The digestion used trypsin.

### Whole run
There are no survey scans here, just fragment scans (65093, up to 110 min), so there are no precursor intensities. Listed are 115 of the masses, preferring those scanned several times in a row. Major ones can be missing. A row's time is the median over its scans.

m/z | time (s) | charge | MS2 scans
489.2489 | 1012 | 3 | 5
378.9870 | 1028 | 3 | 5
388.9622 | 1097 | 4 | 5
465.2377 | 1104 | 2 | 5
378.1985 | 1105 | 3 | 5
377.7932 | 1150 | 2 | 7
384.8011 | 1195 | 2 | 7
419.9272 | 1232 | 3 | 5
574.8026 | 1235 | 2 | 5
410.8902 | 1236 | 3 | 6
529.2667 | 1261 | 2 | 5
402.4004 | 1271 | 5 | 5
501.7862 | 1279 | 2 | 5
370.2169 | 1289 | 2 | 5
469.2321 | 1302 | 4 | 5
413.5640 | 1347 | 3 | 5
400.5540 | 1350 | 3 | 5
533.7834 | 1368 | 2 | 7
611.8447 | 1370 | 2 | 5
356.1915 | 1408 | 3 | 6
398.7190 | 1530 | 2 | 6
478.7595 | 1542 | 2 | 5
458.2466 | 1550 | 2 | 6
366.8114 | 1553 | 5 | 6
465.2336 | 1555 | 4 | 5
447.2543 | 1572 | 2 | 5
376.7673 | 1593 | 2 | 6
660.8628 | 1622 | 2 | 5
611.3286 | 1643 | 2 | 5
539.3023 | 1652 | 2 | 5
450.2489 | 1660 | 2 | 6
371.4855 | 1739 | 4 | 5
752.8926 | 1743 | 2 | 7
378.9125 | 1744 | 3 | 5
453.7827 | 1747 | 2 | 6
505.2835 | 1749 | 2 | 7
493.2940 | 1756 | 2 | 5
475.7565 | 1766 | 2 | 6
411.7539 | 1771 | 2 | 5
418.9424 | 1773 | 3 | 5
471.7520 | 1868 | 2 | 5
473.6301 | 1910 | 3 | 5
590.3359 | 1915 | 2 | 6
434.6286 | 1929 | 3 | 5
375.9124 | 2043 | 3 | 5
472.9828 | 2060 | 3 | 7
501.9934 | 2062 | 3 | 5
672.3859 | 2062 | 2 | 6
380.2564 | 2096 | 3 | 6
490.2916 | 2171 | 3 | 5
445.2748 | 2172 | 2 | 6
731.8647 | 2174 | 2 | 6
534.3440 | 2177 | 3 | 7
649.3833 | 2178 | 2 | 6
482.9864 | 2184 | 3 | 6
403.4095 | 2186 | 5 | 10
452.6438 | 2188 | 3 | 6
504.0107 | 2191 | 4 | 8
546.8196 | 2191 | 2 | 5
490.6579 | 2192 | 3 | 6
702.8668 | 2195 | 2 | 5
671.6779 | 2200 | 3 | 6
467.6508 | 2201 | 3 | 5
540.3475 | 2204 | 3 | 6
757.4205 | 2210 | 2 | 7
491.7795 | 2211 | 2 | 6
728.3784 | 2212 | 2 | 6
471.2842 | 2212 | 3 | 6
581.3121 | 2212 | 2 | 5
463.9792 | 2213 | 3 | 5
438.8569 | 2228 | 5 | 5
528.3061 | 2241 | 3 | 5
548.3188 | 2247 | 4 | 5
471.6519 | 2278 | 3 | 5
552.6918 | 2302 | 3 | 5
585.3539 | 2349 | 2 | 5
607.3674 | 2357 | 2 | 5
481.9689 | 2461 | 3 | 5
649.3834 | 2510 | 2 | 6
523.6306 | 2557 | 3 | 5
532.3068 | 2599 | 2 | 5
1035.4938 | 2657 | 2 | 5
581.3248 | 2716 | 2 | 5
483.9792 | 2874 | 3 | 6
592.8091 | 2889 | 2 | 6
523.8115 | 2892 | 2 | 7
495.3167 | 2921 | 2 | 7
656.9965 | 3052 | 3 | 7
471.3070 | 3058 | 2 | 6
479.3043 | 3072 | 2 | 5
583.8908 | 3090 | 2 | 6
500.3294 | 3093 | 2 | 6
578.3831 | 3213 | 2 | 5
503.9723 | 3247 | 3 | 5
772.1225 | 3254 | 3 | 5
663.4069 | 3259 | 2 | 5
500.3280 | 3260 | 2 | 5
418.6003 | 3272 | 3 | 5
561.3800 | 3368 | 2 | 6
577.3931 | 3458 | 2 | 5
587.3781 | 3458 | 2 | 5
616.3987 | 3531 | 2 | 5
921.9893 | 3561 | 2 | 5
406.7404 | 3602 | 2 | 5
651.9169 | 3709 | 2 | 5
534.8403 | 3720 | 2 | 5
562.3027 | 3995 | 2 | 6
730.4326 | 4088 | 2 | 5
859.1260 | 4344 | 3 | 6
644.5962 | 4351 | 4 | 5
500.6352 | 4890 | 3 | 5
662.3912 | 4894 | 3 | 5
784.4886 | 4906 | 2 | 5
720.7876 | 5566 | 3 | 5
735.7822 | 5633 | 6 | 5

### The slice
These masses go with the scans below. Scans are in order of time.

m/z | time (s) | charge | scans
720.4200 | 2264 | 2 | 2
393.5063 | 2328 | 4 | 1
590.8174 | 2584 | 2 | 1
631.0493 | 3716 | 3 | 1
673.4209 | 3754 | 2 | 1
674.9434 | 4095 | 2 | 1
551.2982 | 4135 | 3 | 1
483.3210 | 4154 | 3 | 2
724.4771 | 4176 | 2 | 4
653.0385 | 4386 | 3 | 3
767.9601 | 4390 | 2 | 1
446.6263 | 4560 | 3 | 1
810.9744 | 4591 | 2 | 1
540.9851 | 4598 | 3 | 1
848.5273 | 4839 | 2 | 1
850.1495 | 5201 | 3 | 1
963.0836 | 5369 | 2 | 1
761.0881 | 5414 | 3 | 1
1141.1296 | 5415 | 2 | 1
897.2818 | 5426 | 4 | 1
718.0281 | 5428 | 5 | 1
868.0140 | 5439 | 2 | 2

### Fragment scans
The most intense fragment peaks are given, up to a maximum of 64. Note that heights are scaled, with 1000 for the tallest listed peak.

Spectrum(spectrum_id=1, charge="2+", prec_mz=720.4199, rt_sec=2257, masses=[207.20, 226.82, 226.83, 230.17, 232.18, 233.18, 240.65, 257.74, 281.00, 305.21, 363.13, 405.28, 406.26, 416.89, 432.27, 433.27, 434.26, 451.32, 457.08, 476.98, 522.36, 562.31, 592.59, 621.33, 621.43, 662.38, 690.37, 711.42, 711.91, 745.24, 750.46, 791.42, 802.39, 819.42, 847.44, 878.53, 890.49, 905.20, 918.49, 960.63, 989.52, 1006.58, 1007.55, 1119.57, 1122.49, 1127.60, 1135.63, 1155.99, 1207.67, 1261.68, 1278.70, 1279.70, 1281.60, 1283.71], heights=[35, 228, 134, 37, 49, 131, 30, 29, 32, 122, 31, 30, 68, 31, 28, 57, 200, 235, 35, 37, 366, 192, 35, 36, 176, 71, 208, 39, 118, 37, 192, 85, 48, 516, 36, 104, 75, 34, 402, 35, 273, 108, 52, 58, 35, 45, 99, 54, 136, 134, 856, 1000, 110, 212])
Top hit: (tmtpro)-Q(deam)QQEVAK(tmtpro) (good); (tmtpro)-QQ(deam)QEVAK(tmtpro) (speculative)
The doubt is over which residue is modified.
Peak annotations (first sequence): tag ion at 305.21, a1 at 406.26, b1 at 434.26, y1 at 451.32, y2 at 522.36, b2 at 562.31, y3 at 621.43, a3 at 662.38, b3 at 690.37, p-H2O^2 at 711.42, p-NH3^2 at 711.91, y4 at 750.46, a4 at 791.42, b4-NH3 at 802.39, b4 at 819.42, y5 at 878.53, a5 at 890.49, b5 at 918.49, b6 at 989.52, y6 at 1006.58

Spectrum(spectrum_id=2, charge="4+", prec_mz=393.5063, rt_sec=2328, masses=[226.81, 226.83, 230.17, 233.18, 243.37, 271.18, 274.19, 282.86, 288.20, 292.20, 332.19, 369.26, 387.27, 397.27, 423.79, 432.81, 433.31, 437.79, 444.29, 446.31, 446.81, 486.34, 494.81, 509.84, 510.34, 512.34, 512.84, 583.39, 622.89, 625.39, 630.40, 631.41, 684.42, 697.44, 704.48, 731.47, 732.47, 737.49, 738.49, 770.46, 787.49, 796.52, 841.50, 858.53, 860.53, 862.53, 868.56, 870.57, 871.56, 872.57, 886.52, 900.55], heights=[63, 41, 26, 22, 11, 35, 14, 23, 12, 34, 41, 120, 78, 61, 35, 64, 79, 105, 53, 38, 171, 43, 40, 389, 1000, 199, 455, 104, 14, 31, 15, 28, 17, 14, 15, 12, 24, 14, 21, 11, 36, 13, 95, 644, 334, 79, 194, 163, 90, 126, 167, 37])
Top hit: (tmtpro)-K(tmtpro)HNPVLVR (good)
Peak annotations: y2 at 274.19, y5^2 at 292.20, b1^2 at 369.26, y3 at 387.27, b2^2 at 437.79, y4 at 486.34, b3^2 at 494.81, y5 at 583.39, y6 at 697.44

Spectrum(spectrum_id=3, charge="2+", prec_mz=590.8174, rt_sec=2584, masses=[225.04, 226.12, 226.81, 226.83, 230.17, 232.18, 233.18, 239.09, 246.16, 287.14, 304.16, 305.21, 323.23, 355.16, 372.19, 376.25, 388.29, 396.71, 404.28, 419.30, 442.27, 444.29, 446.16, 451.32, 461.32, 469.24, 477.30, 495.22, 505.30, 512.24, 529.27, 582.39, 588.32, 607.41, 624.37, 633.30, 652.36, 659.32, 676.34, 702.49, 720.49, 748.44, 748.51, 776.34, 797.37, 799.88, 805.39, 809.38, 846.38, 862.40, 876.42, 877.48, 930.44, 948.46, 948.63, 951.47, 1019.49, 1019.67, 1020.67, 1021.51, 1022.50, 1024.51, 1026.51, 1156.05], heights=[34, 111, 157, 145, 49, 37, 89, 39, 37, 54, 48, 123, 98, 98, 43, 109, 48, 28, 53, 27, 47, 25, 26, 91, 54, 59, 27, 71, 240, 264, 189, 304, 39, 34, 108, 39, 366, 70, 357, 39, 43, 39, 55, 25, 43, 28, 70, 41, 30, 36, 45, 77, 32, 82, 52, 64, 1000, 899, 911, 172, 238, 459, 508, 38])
Top hit: no reliable match

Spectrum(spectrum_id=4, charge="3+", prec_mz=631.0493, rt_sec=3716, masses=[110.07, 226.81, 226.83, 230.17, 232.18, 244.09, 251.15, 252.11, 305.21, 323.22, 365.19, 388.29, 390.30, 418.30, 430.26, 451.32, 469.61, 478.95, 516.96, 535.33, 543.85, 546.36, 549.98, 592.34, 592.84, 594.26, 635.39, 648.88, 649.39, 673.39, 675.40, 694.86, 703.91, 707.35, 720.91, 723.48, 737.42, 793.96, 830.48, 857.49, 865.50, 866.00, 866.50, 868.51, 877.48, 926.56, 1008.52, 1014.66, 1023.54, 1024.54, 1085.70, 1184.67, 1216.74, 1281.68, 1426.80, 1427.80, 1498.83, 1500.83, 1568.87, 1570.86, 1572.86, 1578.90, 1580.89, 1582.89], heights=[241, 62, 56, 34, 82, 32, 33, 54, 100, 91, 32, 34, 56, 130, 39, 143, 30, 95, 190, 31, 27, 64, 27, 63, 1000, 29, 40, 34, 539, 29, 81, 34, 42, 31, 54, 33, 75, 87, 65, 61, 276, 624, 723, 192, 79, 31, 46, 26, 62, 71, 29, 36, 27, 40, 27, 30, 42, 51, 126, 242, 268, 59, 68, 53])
Top hit: (tmtpro)-LQEMAMK(tmtpro)K(tmtpro) (good)
Peak annotations: tag ion at 305.21, a1 at 390.30, b1 at 418.30, y1 at 451.32, b2 at 546.36, y6^2 at 673.39, b3 at 675.40, b7^2 at 720.91, y7^2 at 737.42, b5 at 877.48, b6 at 1008.52, y3 at 1014.66, y4 at 1085.70, y5 at 1216.74

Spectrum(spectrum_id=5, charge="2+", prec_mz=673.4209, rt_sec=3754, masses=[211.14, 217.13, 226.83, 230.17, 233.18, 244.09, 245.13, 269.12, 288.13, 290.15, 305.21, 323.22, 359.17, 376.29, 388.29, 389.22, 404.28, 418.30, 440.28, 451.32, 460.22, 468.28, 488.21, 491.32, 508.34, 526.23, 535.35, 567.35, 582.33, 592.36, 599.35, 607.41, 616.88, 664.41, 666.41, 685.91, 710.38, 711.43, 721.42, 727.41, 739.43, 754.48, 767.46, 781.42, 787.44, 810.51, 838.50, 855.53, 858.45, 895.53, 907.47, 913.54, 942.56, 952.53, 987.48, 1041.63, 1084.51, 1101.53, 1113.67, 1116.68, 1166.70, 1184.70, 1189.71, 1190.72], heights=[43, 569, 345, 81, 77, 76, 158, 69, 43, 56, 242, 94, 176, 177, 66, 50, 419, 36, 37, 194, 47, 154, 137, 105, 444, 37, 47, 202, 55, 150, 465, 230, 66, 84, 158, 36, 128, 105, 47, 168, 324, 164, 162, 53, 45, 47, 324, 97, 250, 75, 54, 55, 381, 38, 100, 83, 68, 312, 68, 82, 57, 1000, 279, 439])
Top hit: (tmtpro)-VSTFVGK(tmtpro) (firm)
Peak annotations: tag ion at 305.21, a1 at 376.29, b1 at 404.28, y1 at 451.32, b2 at 491.32, y2 at 508.34, b3 at 592.36, y3 at 607.41, p-H2O^2 at 664.41, a4 at 711.43, b4-H2O at 721.42, b4 at 739.43, y4 at 754.48, b5 at 838.50, y5 at 855.53, b6 at 895.53, y6 at 942.56

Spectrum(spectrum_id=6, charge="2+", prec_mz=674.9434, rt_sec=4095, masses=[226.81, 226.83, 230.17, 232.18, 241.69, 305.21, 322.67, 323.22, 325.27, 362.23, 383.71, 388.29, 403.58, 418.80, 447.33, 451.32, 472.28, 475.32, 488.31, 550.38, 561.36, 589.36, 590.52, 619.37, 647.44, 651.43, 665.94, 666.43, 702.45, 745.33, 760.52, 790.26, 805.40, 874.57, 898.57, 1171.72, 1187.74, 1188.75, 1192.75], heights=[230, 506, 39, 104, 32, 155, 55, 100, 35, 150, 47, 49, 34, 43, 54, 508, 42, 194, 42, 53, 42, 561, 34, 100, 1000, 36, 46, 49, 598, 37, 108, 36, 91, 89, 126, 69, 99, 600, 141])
Top hit: (tmtpro)-GLNLPVK(tmtpro) (good)
Peak annotations: tag ion at 305.21, b1 at 362.23, a2 at 447.33, y1 at 451.32, b2 at 475.32, y2 at 550.38, a3 at 561.36, b3 at 589.36, y3 at 647.44, p-H2O^2 at 665.94, p-NH3^2 at 666.43, b4 at 702.45, y4 at 760.52, y5 at 874.57, b6 at 898.57

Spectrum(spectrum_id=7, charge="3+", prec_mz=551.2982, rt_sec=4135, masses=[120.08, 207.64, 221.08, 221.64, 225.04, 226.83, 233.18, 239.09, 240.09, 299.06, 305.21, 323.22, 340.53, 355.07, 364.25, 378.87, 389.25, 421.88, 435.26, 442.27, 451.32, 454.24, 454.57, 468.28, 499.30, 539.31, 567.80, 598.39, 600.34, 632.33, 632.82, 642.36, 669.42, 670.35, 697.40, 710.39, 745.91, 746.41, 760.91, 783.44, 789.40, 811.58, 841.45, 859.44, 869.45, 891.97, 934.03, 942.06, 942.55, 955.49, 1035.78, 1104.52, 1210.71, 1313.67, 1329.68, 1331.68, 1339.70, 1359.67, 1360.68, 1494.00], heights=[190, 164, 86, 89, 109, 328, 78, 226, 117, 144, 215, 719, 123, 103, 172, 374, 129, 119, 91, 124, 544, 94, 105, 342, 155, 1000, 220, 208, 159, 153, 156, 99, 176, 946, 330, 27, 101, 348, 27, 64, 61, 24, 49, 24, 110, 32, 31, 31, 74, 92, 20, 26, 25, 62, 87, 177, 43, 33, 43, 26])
Top hit: (tmtpro)-YAMIGDPTGALT(-h2o)R (tentative)
Peak annotations: y4^2 at 221.64, tag ion at 305.21, y4 at 442.27, b1 at 468.28, y5 at 499.30, b2 at 539.31, y6 at 600.34, a3 at 642.36, b3 at 670.35, y7 at 697.40, b4 at 783.44, y9 at 869.45, b6 at 955.49

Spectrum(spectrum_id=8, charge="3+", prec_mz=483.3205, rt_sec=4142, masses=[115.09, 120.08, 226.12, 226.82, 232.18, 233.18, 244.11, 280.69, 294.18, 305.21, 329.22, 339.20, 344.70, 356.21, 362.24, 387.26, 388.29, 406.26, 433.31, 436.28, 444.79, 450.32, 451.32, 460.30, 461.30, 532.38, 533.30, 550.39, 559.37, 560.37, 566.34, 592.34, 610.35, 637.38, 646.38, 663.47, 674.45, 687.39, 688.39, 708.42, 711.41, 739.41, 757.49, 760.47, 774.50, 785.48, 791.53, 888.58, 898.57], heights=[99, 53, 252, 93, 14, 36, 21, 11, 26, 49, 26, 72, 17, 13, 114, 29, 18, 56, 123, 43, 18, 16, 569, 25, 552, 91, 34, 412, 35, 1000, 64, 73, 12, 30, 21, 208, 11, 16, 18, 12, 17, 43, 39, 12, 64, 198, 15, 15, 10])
Top hit: (tmtpro)-GVVPQLVK(tmtpro) (firm)
Peak annotations: int. PQ at 226.12, tag ion at 305.21, int. PQL at 339.20, b1 at 362.24, a2 at 433.31, y5-NH3^2 at 436.28, y5^2 at 444.79, y1 at 451.32, b2 at 461.30, a3 at 532.38, y2 at 550.39, b3 at 560.37, y3 at 663.47, a5 at 757.49, y4-NH3 at 774.50, b5 at 785.48, y4 at 791.53, y5 at 888.58, b6 at 898.57

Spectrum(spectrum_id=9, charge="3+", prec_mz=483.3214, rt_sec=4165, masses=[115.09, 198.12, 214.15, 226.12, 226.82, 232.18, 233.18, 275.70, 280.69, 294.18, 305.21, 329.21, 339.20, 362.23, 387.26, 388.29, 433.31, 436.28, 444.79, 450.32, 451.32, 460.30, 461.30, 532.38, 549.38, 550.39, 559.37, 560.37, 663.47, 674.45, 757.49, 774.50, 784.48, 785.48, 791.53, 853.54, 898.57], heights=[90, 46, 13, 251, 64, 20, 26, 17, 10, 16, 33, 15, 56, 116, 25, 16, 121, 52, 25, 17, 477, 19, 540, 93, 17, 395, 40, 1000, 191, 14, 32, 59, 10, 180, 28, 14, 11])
Same precursor as scan 8 and at about the same time. Recurring here: scan 8's b3, b5, b6, y1, y2, y3, y4 and y5^2.
Top hit: (tmtpro)-GVVPQLVK(tmtpro) (firm)
Peak annotations: int. PQ-CO at 198.12, int. PQ at 226.12, y2^2 at 275.70, tag ion at 305.21, int. PQL at 339.20, b1 at 362.23, a2 at 433.31, y5-NH3^2 at 436.28, y5^2 at 444.79, y1 at 451.32, b2 at 461.30, a3 at 532.38, y2 at 550.39, b3 at 560.37, y3 at 663.47, a5 at 757.49, y4-NH3 at 774.50, b5 at 785.48, y4 at 791.53, b6 at 898.57

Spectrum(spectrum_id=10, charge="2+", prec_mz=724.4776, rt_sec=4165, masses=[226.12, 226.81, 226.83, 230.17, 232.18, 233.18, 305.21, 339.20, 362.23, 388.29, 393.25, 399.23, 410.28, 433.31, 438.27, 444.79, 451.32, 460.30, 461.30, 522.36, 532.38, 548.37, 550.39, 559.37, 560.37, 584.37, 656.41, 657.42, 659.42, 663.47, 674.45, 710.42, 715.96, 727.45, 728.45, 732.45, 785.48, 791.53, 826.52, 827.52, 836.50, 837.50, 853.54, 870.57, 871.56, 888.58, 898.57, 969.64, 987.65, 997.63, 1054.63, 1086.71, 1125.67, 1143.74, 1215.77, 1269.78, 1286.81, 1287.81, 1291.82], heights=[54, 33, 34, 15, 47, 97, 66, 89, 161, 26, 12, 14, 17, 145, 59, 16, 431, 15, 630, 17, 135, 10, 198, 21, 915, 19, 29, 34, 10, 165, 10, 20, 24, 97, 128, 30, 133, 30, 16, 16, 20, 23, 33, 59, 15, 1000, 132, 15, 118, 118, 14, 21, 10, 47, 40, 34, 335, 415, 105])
The same neutral mass as scan 8, in a different charge state and at about the same time. Shared peaks include that scan's b5, b6, y1, y2, y3, y4, y5 and y5^2.
Top hit: (tmtpro)-GVVPQLVK(tmtpro) (firm)
Peak annotations: int. PQ at 226.12, tag ion at 305.21, int. PQL at 339.20, b1 at 362.23, a2 at 433.31, int. VPQL at 438.27, y5^2 at 444.79, y1 at 451.32, b2 at 461.30, a3 at 532.38, y2 at 550.39, b3 at 560.37, b4 at 657.42, y3 at 663.47, p-NH3^2 at 715.96, b5 at 785.48, y4 at 791.53, a6 at 870.57, y5-NH3 at 871.56, y5 at 888.58, b6 at 898.57, a7 at 969.64, y6 at 987.65, b7 at 997.63, y7 at 1086.71

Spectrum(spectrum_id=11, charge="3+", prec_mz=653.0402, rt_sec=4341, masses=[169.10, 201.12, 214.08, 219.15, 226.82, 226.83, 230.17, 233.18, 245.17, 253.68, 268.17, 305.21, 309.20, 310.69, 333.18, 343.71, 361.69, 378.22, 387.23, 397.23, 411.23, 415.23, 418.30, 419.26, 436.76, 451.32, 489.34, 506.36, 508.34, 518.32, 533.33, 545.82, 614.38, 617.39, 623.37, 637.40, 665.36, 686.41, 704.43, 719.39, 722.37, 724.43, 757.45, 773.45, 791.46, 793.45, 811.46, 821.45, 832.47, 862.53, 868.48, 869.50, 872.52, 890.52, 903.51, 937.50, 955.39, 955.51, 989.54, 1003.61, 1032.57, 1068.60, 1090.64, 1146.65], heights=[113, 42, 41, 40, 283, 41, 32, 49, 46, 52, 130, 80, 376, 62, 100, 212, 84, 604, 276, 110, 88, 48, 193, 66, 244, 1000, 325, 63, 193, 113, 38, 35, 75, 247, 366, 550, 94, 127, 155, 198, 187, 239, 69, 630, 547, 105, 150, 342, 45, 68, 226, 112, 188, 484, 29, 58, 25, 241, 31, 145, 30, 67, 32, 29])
Top hit: (tmtpro)-NVM(ox)GVPAVFVN(deam)GK(tmtpro) (good)
Peak annotations: int. VPA at 268.17, tag ion at 305.21, int. PAVF at 415.23, b1 at 419.26, y1 at 451.32, y2 at 508.34, b2 at 518.32, y3 at 623.37, b3 at 665.36, y4-H2O at 704.43, b5-CH4SO at 757.45, a5 at 793.45, b5 at 821.45, y5 at 869.50, b7 at 989.54

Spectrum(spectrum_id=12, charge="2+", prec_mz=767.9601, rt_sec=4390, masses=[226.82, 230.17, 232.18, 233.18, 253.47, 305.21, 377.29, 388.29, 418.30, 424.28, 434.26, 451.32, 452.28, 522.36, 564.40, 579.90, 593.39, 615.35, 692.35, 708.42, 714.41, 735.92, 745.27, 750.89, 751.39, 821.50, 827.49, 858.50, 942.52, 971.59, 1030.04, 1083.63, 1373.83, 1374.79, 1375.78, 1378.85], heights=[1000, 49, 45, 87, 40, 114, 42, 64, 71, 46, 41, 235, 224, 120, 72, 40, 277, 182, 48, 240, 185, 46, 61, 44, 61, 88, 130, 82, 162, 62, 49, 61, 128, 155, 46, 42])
Top hit: (tmtpro)-FVYAADLK(tmtpro) (tentative)
Peak annotations: tag ion at 305.21, a1 at 424.28, y1 at 451.32, b1 at 452.28, y2 at 564.40, b3 at 714.41, y5 at 821.50, y7 at 1083.63

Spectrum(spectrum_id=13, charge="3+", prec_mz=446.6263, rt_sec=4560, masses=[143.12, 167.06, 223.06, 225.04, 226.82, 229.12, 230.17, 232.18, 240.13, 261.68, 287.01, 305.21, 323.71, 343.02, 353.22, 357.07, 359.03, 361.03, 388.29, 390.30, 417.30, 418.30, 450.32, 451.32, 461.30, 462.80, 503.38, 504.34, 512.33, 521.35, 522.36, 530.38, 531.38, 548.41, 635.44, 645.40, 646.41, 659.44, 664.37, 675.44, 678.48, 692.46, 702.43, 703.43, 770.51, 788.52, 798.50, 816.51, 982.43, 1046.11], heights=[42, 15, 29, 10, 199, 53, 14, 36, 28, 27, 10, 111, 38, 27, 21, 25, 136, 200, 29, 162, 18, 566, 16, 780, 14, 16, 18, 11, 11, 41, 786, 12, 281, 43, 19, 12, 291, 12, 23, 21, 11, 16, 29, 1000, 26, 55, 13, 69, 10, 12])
Top hit: (tmtpro)-LLDGLAK(tmtpro) (firm)
Peak annotations: int. LD at 229.12, y2^2 at 261.68, tag ion at 305.21, a1 at 390.30, b1 at 418.30, y1 at 451.32, a2 at 503.38, y2-H2O at 504.34, y2 at 522.36, b2 at 531.38, y3 at 635.44, b3 at 646.41, y4-NH3 at 675.44, y4 at 692.46, b4 at 703.43, a5 at 788.52, b5-H2O at 798.50, b5 at 816.51

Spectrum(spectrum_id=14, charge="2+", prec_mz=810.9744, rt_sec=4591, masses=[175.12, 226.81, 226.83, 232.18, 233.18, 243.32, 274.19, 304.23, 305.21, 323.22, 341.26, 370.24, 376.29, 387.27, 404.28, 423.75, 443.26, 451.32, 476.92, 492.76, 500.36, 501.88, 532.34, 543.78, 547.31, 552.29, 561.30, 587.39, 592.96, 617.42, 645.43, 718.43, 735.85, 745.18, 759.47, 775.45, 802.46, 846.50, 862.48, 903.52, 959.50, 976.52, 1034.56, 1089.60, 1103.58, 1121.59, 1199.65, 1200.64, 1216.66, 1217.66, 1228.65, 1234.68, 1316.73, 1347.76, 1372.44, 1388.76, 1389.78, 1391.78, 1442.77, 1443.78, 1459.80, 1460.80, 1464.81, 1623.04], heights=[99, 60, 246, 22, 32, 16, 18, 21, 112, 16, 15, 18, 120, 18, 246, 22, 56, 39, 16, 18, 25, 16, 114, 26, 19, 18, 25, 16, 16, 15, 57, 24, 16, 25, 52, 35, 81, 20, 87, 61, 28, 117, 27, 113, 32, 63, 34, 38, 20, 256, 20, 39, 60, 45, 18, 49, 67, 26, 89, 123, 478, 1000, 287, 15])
Top hit: (tmtpro)-VQLNSGMSLIVR (firm)
Peak annotations: y1 at 175.12, y2 at 274.19, tag ion at 305.21, y3-NH3 at 370.24, a1 at 376.29, y3 at 387.27, b1 at 404.28, y4 at 500.36, b2 at 532.34, y5 at 587.39, a3 at 617.42, b3 at 645.43, y6 at 718.43, b4 at 759.47, y7 at 775.45, p-NH3^2 at 802.46, b5 at 846.50, y8 at 862.48, b6 at 903.52, y9-NH3 at 959.50, y9 at 976.52, b7 at 1034.56, y10 at 1089.60, b8-H2O at 1103.58, b8 at 1121.59, y11-H2O at 1199.65, y11-NH3 at 1200.64, b9-H2O at 1216.66, y11 at 1217.66, b9 at 1234.68, b10 at 1347.76

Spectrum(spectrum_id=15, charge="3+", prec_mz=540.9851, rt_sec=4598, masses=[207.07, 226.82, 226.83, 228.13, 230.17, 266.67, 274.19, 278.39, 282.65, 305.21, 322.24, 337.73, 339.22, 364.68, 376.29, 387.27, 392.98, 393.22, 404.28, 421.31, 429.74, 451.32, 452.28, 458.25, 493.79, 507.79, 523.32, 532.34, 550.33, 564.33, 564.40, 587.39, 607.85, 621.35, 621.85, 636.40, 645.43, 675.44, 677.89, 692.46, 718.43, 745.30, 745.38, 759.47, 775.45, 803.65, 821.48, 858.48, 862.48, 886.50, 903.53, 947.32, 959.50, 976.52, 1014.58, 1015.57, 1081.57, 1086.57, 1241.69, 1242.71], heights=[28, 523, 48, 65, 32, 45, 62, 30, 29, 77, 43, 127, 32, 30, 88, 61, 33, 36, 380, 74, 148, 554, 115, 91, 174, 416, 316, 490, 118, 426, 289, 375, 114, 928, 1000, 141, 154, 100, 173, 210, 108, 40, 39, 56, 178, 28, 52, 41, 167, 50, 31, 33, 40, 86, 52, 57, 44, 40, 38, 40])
The same neutral mass as scan 14, at another charge and at about the same time. The peaks in common include that scan's b4, y2, y3, y5, y6, y7, y8 and y9.
Top hit: (tmtpro)-VQLNSGMSLIVR (firm)
Peak annotations: y2 at 274.19, tag ion at 305.21, a1 at 376.29, y3 at 387.27, b1 at 404.28, b2 at 532.34, y5 at 587.39, b3 at 645.43, y6 at 718.43, b4 at 759.47, y7 at 775.45, y8 at 862.48, b6-NH3 at 886.50, y9-NH3 at 959.50, y9 at 976.52

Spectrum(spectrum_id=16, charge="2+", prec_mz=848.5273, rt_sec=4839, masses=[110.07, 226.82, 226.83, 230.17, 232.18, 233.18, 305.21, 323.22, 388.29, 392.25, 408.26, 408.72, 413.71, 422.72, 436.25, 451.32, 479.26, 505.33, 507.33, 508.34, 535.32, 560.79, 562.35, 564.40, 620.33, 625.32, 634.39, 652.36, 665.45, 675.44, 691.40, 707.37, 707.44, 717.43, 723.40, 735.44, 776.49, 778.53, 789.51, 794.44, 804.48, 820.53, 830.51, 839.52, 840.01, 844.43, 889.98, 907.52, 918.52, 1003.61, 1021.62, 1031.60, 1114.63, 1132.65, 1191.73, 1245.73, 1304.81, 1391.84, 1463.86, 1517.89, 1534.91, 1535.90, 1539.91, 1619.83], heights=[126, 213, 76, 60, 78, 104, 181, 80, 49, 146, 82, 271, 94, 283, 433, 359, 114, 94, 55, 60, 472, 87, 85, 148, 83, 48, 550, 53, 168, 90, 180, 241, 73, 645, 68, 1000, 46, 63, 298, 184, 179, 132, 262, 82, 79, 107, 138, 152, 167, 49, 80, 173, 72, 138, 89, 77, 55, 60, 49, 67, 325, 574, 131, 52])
Top hit: (tmtpro)-SLGLENLTLK(tmtpro) (firm)
Peak annotations: tag ion at 305.21, b1 at 392.25, y1 at 451.32, b2 at 505.33, b3 at 562.35, y2 at 564.40, y3 at 665.45, b4 at 675.44, y4 at 778.53, b5 at 804.48, p-H2O^2 at 839.52, p-NH3^2 at 840.01, b6 at 918.52, y6-H2O at 1003.61, y6 at 1021.62, b7 at 1031.60, b8-H2O at 1114.63, b8 at 1132.65, y8 at 1191.73, b9 at 1245.73, y9 at 1304.81

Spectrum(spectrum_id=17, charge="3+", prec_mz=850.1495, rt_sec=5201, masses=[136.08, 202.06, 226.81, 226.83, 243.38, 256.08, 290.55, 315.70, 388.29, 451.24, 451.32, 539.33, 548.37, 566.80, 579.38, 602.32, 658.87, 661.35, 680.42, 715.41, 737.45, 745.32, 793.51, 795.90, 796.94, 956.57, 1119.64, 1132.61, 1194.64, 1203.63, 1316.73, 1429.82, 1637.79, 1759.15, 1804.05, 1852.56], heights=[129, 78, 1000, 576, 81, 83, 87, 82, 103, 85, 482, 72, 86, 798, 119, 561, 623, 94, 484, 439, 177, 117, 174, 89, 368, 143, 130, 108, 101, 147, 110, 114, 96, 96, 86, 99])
Top hit: (tmtpro)-RGSAQNVDALIYYITQK(tmtpro) (firm)
Peak annotations: imm. Y at 136.08, b6-NH3^2 at 451.24, y1 at 451.32, b8^2 at 566.80, y2 at 579.38, b9^2 at 602.32, b10^2 at 658.87, y3 at 680.42, b11^2 at 715.41, y4 at 793.51, b12^2 at 796.94, y5 at 956.57, y6 at 1119.64, b8 at 1132.61, b9 at 1203.63, b10 at 1316.73, b11 at 1429.82

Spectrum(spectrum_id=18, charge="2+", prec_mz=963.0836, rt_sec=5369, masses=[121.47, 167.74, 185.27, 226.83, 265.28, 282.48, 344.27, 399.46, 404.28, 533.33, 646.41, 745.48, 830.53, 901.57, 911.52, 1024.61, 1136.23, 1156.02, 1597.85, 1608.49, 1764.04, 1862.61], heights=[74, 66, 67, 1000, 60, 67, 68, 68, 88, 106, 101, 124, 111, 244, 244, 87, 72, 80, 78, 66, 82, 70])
Top hit: (tmtpro)-VELALALPEFSK(tmtpro) (firm)
Peak annotations: b1 at 404.28, b2 at 533.33, b3 at 646.41, b5 at 830.53, b6 at 901.57, y5 at 911.52, y6 at 1024.61

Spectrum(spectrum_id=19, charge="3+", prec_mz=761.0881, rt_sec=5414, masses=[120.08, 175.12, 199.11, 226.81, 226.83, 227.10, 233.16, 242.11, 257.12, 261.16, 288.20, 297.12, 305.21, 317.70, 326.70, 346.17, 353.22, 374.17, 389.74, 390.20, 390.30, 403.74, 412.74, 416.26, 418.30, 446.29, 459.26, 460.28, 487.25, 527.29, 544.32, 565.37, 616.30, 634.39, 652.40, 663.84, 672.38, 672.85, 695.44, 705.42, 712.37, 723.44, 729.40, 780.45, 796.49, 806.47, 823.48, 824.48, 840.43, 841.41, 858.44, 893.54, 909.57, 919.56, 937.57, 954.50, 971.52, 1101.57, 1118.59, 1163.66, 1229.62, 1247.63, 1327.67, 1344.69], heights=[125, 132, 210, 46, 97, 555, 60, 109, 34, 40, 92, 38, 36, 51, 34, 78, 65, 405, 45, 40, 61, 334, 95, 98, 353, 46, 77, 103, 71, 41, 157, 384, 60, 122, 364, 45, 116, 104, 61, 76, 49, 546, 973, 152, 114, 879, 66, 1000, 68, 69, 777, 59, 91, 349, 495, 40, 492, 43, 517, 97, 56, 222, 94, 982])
Top hit: (tmtpro)-LFSATLPEFLEGQQQLR (firm)
Peak annotations: imm. F at 120.08, y1 at 175.12, int. PE-CO at 199.11, int. PE at 227.10, int. FL-CO at 233.16, int. QQ at 257.12, int. FL at 261.16, y2 at 288.20, tag ion at 305.21, int. PEF at 374.17, int. EFL at 390.20, a1 at 390.30, y3 at 416.26, b1 at 418.30, int. LPEF at 487.25, y4-NH3 at 527.29, y4 at 544.32, b2 at 565.37, int. PEFLE at 616.30, b3-H2O at 634.39, b3 at 652.40, y11-H2O^2 at 663.84, y5 at 672.38, y11^2 at 672.85, a4 at 695.44, b4-H2O at 705.42, y6-NH3 at 712.37, b4 at 723.44, y6 at 729.40, a5 at 796.49, b5-H2O at 806.47, b5 at 824.48, y7-H2O at 840.43, y7-NH3 at 841.41, y7 at 858.44, a6 at 909.57, b6-H2O at 919.56, b6 at 937.57, y8-NH3 at 954.50, y8 at 971.52, y9-NH3 at 1101.57, y9 at 1118.59, b8 at 1163.66, y10-H2O at 1229.62, y10 at 1247.63, y11-NH3 at 1327.67, y11 at 1344.69

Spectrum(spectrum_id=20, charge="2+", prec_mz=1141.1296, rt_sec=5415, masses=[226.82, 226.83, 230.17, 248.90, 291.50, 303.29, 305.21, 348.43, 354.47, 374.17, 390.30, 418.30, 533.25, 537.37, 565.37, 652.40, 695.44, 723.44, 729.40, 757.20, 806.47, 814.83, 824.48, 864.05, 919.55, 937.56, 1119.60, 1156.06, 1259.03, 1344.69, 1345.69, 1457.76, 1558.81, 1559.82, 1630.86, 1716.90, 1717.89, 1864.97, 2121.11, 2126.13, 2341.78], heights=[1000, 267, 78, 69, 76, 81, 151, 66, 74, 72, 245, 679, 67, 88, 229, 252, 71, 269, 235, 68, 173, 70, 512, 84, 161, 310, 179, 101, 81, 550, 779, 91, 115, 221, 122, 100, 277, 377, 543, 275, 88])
The same neutral mass as scan 19, in a different charge state and at about the same time. Shared peaks include that scan's b1, b2, b3, b4, b5, b6, y6 and y11.
Top hit: (tmtpro)-LFSATLPEFLEGQQQLR (good)
Peak annotations: tag ion at 305.21, int. PEF at 374.17, a1 at 390.30, b1 at 418.30, a2 at 537.37, b2 at 565.37, b3 at 652.40, a4 at 695.44, b4 at 723.44, y6 at 729.40, b5-H2O at 806.47, b5 at 824.48, b6-H2O at 919.55, b6 at 937.56, y11 at 1344.69, y11 isotope at 1345.69, y12 at 1457.76, y13 at 1558.81, y15 at 1716.90

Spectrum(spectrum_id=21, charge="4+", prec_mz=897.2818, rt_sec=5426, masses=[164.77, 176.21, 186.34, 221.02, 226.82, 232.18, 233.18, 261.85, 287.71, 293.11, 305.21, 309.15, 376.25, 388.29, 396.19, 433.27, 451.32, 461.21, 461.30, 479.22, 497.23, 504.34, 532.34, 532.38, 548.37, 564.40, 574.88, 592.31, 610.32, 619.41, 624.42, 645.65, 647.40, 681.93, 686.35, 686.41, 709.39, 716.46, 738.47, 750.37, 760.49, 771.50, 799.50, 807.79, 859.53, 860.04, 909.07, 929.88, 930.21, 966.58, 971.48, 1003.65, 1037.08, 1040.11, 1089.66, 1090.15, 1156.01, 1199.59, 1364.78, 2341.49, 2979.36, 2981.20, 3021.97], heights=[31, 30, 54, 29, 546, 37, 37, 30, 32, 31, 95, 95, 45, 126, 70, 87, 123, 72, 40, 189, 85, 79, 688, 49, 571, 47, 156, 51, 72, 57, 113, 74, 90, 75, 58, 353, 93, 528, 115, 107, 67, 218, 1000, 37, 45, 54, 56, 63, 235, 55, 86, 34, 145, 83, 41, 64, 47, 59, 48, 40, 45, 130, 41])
Top hit: (tmtpro)-AGVPGIPPNSTLVFDVELLDVK(tmtpro)PAPK(tmtpro) (firm)
Peak annotations: tag ion at 305.21, int. PPN at 309.15, b1 at 376.25, int. PPNS at 396.19, b2 at 433.27, y1 at 451.32, int. PPNST at 497.23, a3 at 504.34, b3 at 532.34, y2 at 548.37, y5^2 at 574.88, int. PPNSTL at 610.32, y3 at 619.41, y6^2 at 624.42, int. DVK(tmtpro) at 647.40, y7^2 at 681.93, b5 at 686.41, y4 at 716.46, y8^2 at 738.47, int. LDVK(tmtpro) at 760.49, a6 at 771.50, b6 at 799.50, y10^2 at 859.53, y10^2 isotope at 860.04, y11^2 at 909.07, y20^3 at 929.88, y12^2 at 966.58, y13^2 at 1040.11, y14^2 at 1089.66

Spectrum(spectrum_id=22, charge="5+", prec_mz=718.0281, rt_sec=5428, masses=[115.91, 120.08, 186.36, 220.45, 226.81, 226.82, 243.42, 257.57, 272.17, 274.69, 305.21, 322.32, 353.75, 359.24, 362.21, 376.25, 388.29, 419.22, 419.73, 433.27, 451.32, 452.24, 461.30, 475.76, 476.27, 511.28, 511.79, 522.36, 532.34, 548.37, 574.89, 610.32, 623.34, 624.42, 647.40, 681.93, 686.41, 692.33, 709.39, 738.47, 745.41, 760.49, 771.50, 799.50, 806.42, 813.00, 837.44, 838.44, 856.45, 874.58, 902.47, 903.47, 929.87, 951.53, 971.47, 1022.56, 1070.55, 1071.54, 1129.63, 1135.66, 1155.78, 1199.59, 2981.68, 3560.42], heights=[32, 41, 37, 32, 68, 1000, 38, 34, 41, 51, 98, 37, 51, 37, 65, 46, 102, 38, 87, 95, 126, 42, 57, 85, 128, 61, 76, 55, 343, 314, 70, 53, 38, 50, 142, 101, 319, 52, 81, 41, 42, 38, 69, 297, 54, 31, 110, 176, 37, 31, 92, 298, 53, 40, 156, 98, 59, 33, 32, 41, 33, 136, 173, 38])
The same neutral mass as scan 21, at another charge and at about the same time. Shared peaks include scan 21's b6, y1, y2, y5^2, y6^2, y7^2, y8^2 and y20^3.
Top hit: (tmtpro)-AGVPGIPPNSTLVFDVELLDVK(tmtpro)PAPK(tmtpro) (good)
Peak annotations: imm. F at 120.08, y2^2 at 274.69, tag ion at 305.21, b1 at 376.25, b2 at 433.27, y1 at 451.32, b3 at 532.34, y2 at 548.37, y5^2 at 574.89, int. PPNSTL at 610.32, y6^2 at 624.42, int. DVK(tmtpro) at 647.40, y7^2 at 681.93, b5 at 686.41, y8^2 at 738.47, int. LDVK(tmtpro) at 760.49, a6 at 771.50, b6 at 799.50, y20^3 at 929.87
Probable second peptide in the scan: (tmtpro)-FGNVDLALIPIGAYEPR, 3+, precursor 717.07. Ions: y2 at 272.17, b3 at 623.34, y6 at 692.33, b5 at 837.44, y8 at 902.47

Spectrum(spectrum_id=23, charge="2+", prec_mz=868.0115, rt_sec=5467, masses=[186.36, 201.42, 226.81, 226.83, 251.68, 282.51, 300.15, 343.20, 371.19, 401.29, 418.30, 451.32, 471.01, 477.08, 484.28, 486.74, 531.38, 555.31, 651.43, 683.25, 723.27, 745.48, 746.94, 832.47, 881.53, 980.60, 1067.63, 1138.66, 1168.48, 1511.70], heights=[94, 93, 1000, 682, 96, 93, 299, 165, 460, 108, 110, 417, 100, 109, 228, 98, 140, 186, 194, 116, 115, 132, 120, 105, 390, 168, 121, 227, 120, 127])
Top hit: ALDAIIASVTESLK(tmtpro) (firm)
Peak annotations: b3 at 300.15, a4 at 343.20, b4 at 371.19, y1 at 451.32, b5 at 484.28, y3 at 651.43, y5 at 881.53, y6 at 980.60, y7 at 1067.63, y8 at 1138.66

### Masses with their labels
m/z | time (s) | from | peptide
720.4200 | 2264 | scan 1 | (tmtpro)-Q(deam)QQEVAK(tmtpro) (site uncertain)
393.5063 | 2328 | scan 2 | (tmtpro)-K(tmtpro)HNPVLVR
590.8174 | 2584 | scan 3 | unknown
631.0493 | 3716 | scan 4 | (tmtpro)-LQEMAMK(tmtpro)K(tmtpro)
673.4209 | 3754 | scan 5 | (tmtpro)-VSTFVGK(tmtpro)
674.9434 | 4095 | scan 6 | (tmtpro)-GLNLPVK(tmtpro)
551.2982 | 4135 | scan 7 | (tmtpro)-YAMIGDPTGALT(-h2o)R (uncertain)
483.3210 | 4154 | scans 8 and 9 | (tmtpro)-GVVPQLVK(tmtpro)
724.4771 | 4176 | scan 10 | (tmtpro)-GVVPQLVK(tmtpro)
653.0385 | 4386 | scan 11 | (tmtpro)-NVM(ox)GVPAVFVN(deam)GK(tmtpro)
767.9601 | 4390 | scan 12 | (tmtpro)-FVYAADLK(tmtpro) (uncertain)
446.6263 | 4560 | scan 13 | (tmtpro)-LLDGLAK(tmtpro)
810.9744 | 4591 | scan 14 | (tmtpro)-VQLNSGMSLIVR
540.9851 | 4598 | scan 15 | (tmtpro)-VQLNSGMSLIVR
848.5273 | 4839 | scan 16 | (tmtpro)-SLGLENLTLK(tmtpro)
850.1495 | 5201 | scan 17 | (tmtpro)-RGSAQNVDALIYYITQK(tmtpro)
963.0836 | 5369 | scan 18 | (tmtpro)-VELALALPEFSK(tmtpro)
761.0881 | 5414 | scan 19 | (tmtpro)-LFSATLPEFLEGQQQLR
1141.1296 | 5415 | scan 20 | (tmtpro)-LFSATLPEFLEGQQQLR
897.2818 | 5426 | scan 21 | (tmtpro)-AGVPGIPPNSTLVFDVELLDVK(tmtpro)PAPK(tmtpro)
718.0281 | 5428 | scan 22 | (tmtpro)-AGVPGIPPNSTLVFDVELLDVK(tmtpro)PAPK(tmtpro)
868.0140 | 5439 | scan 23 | ALDAIIASVTESLK(tmtpro)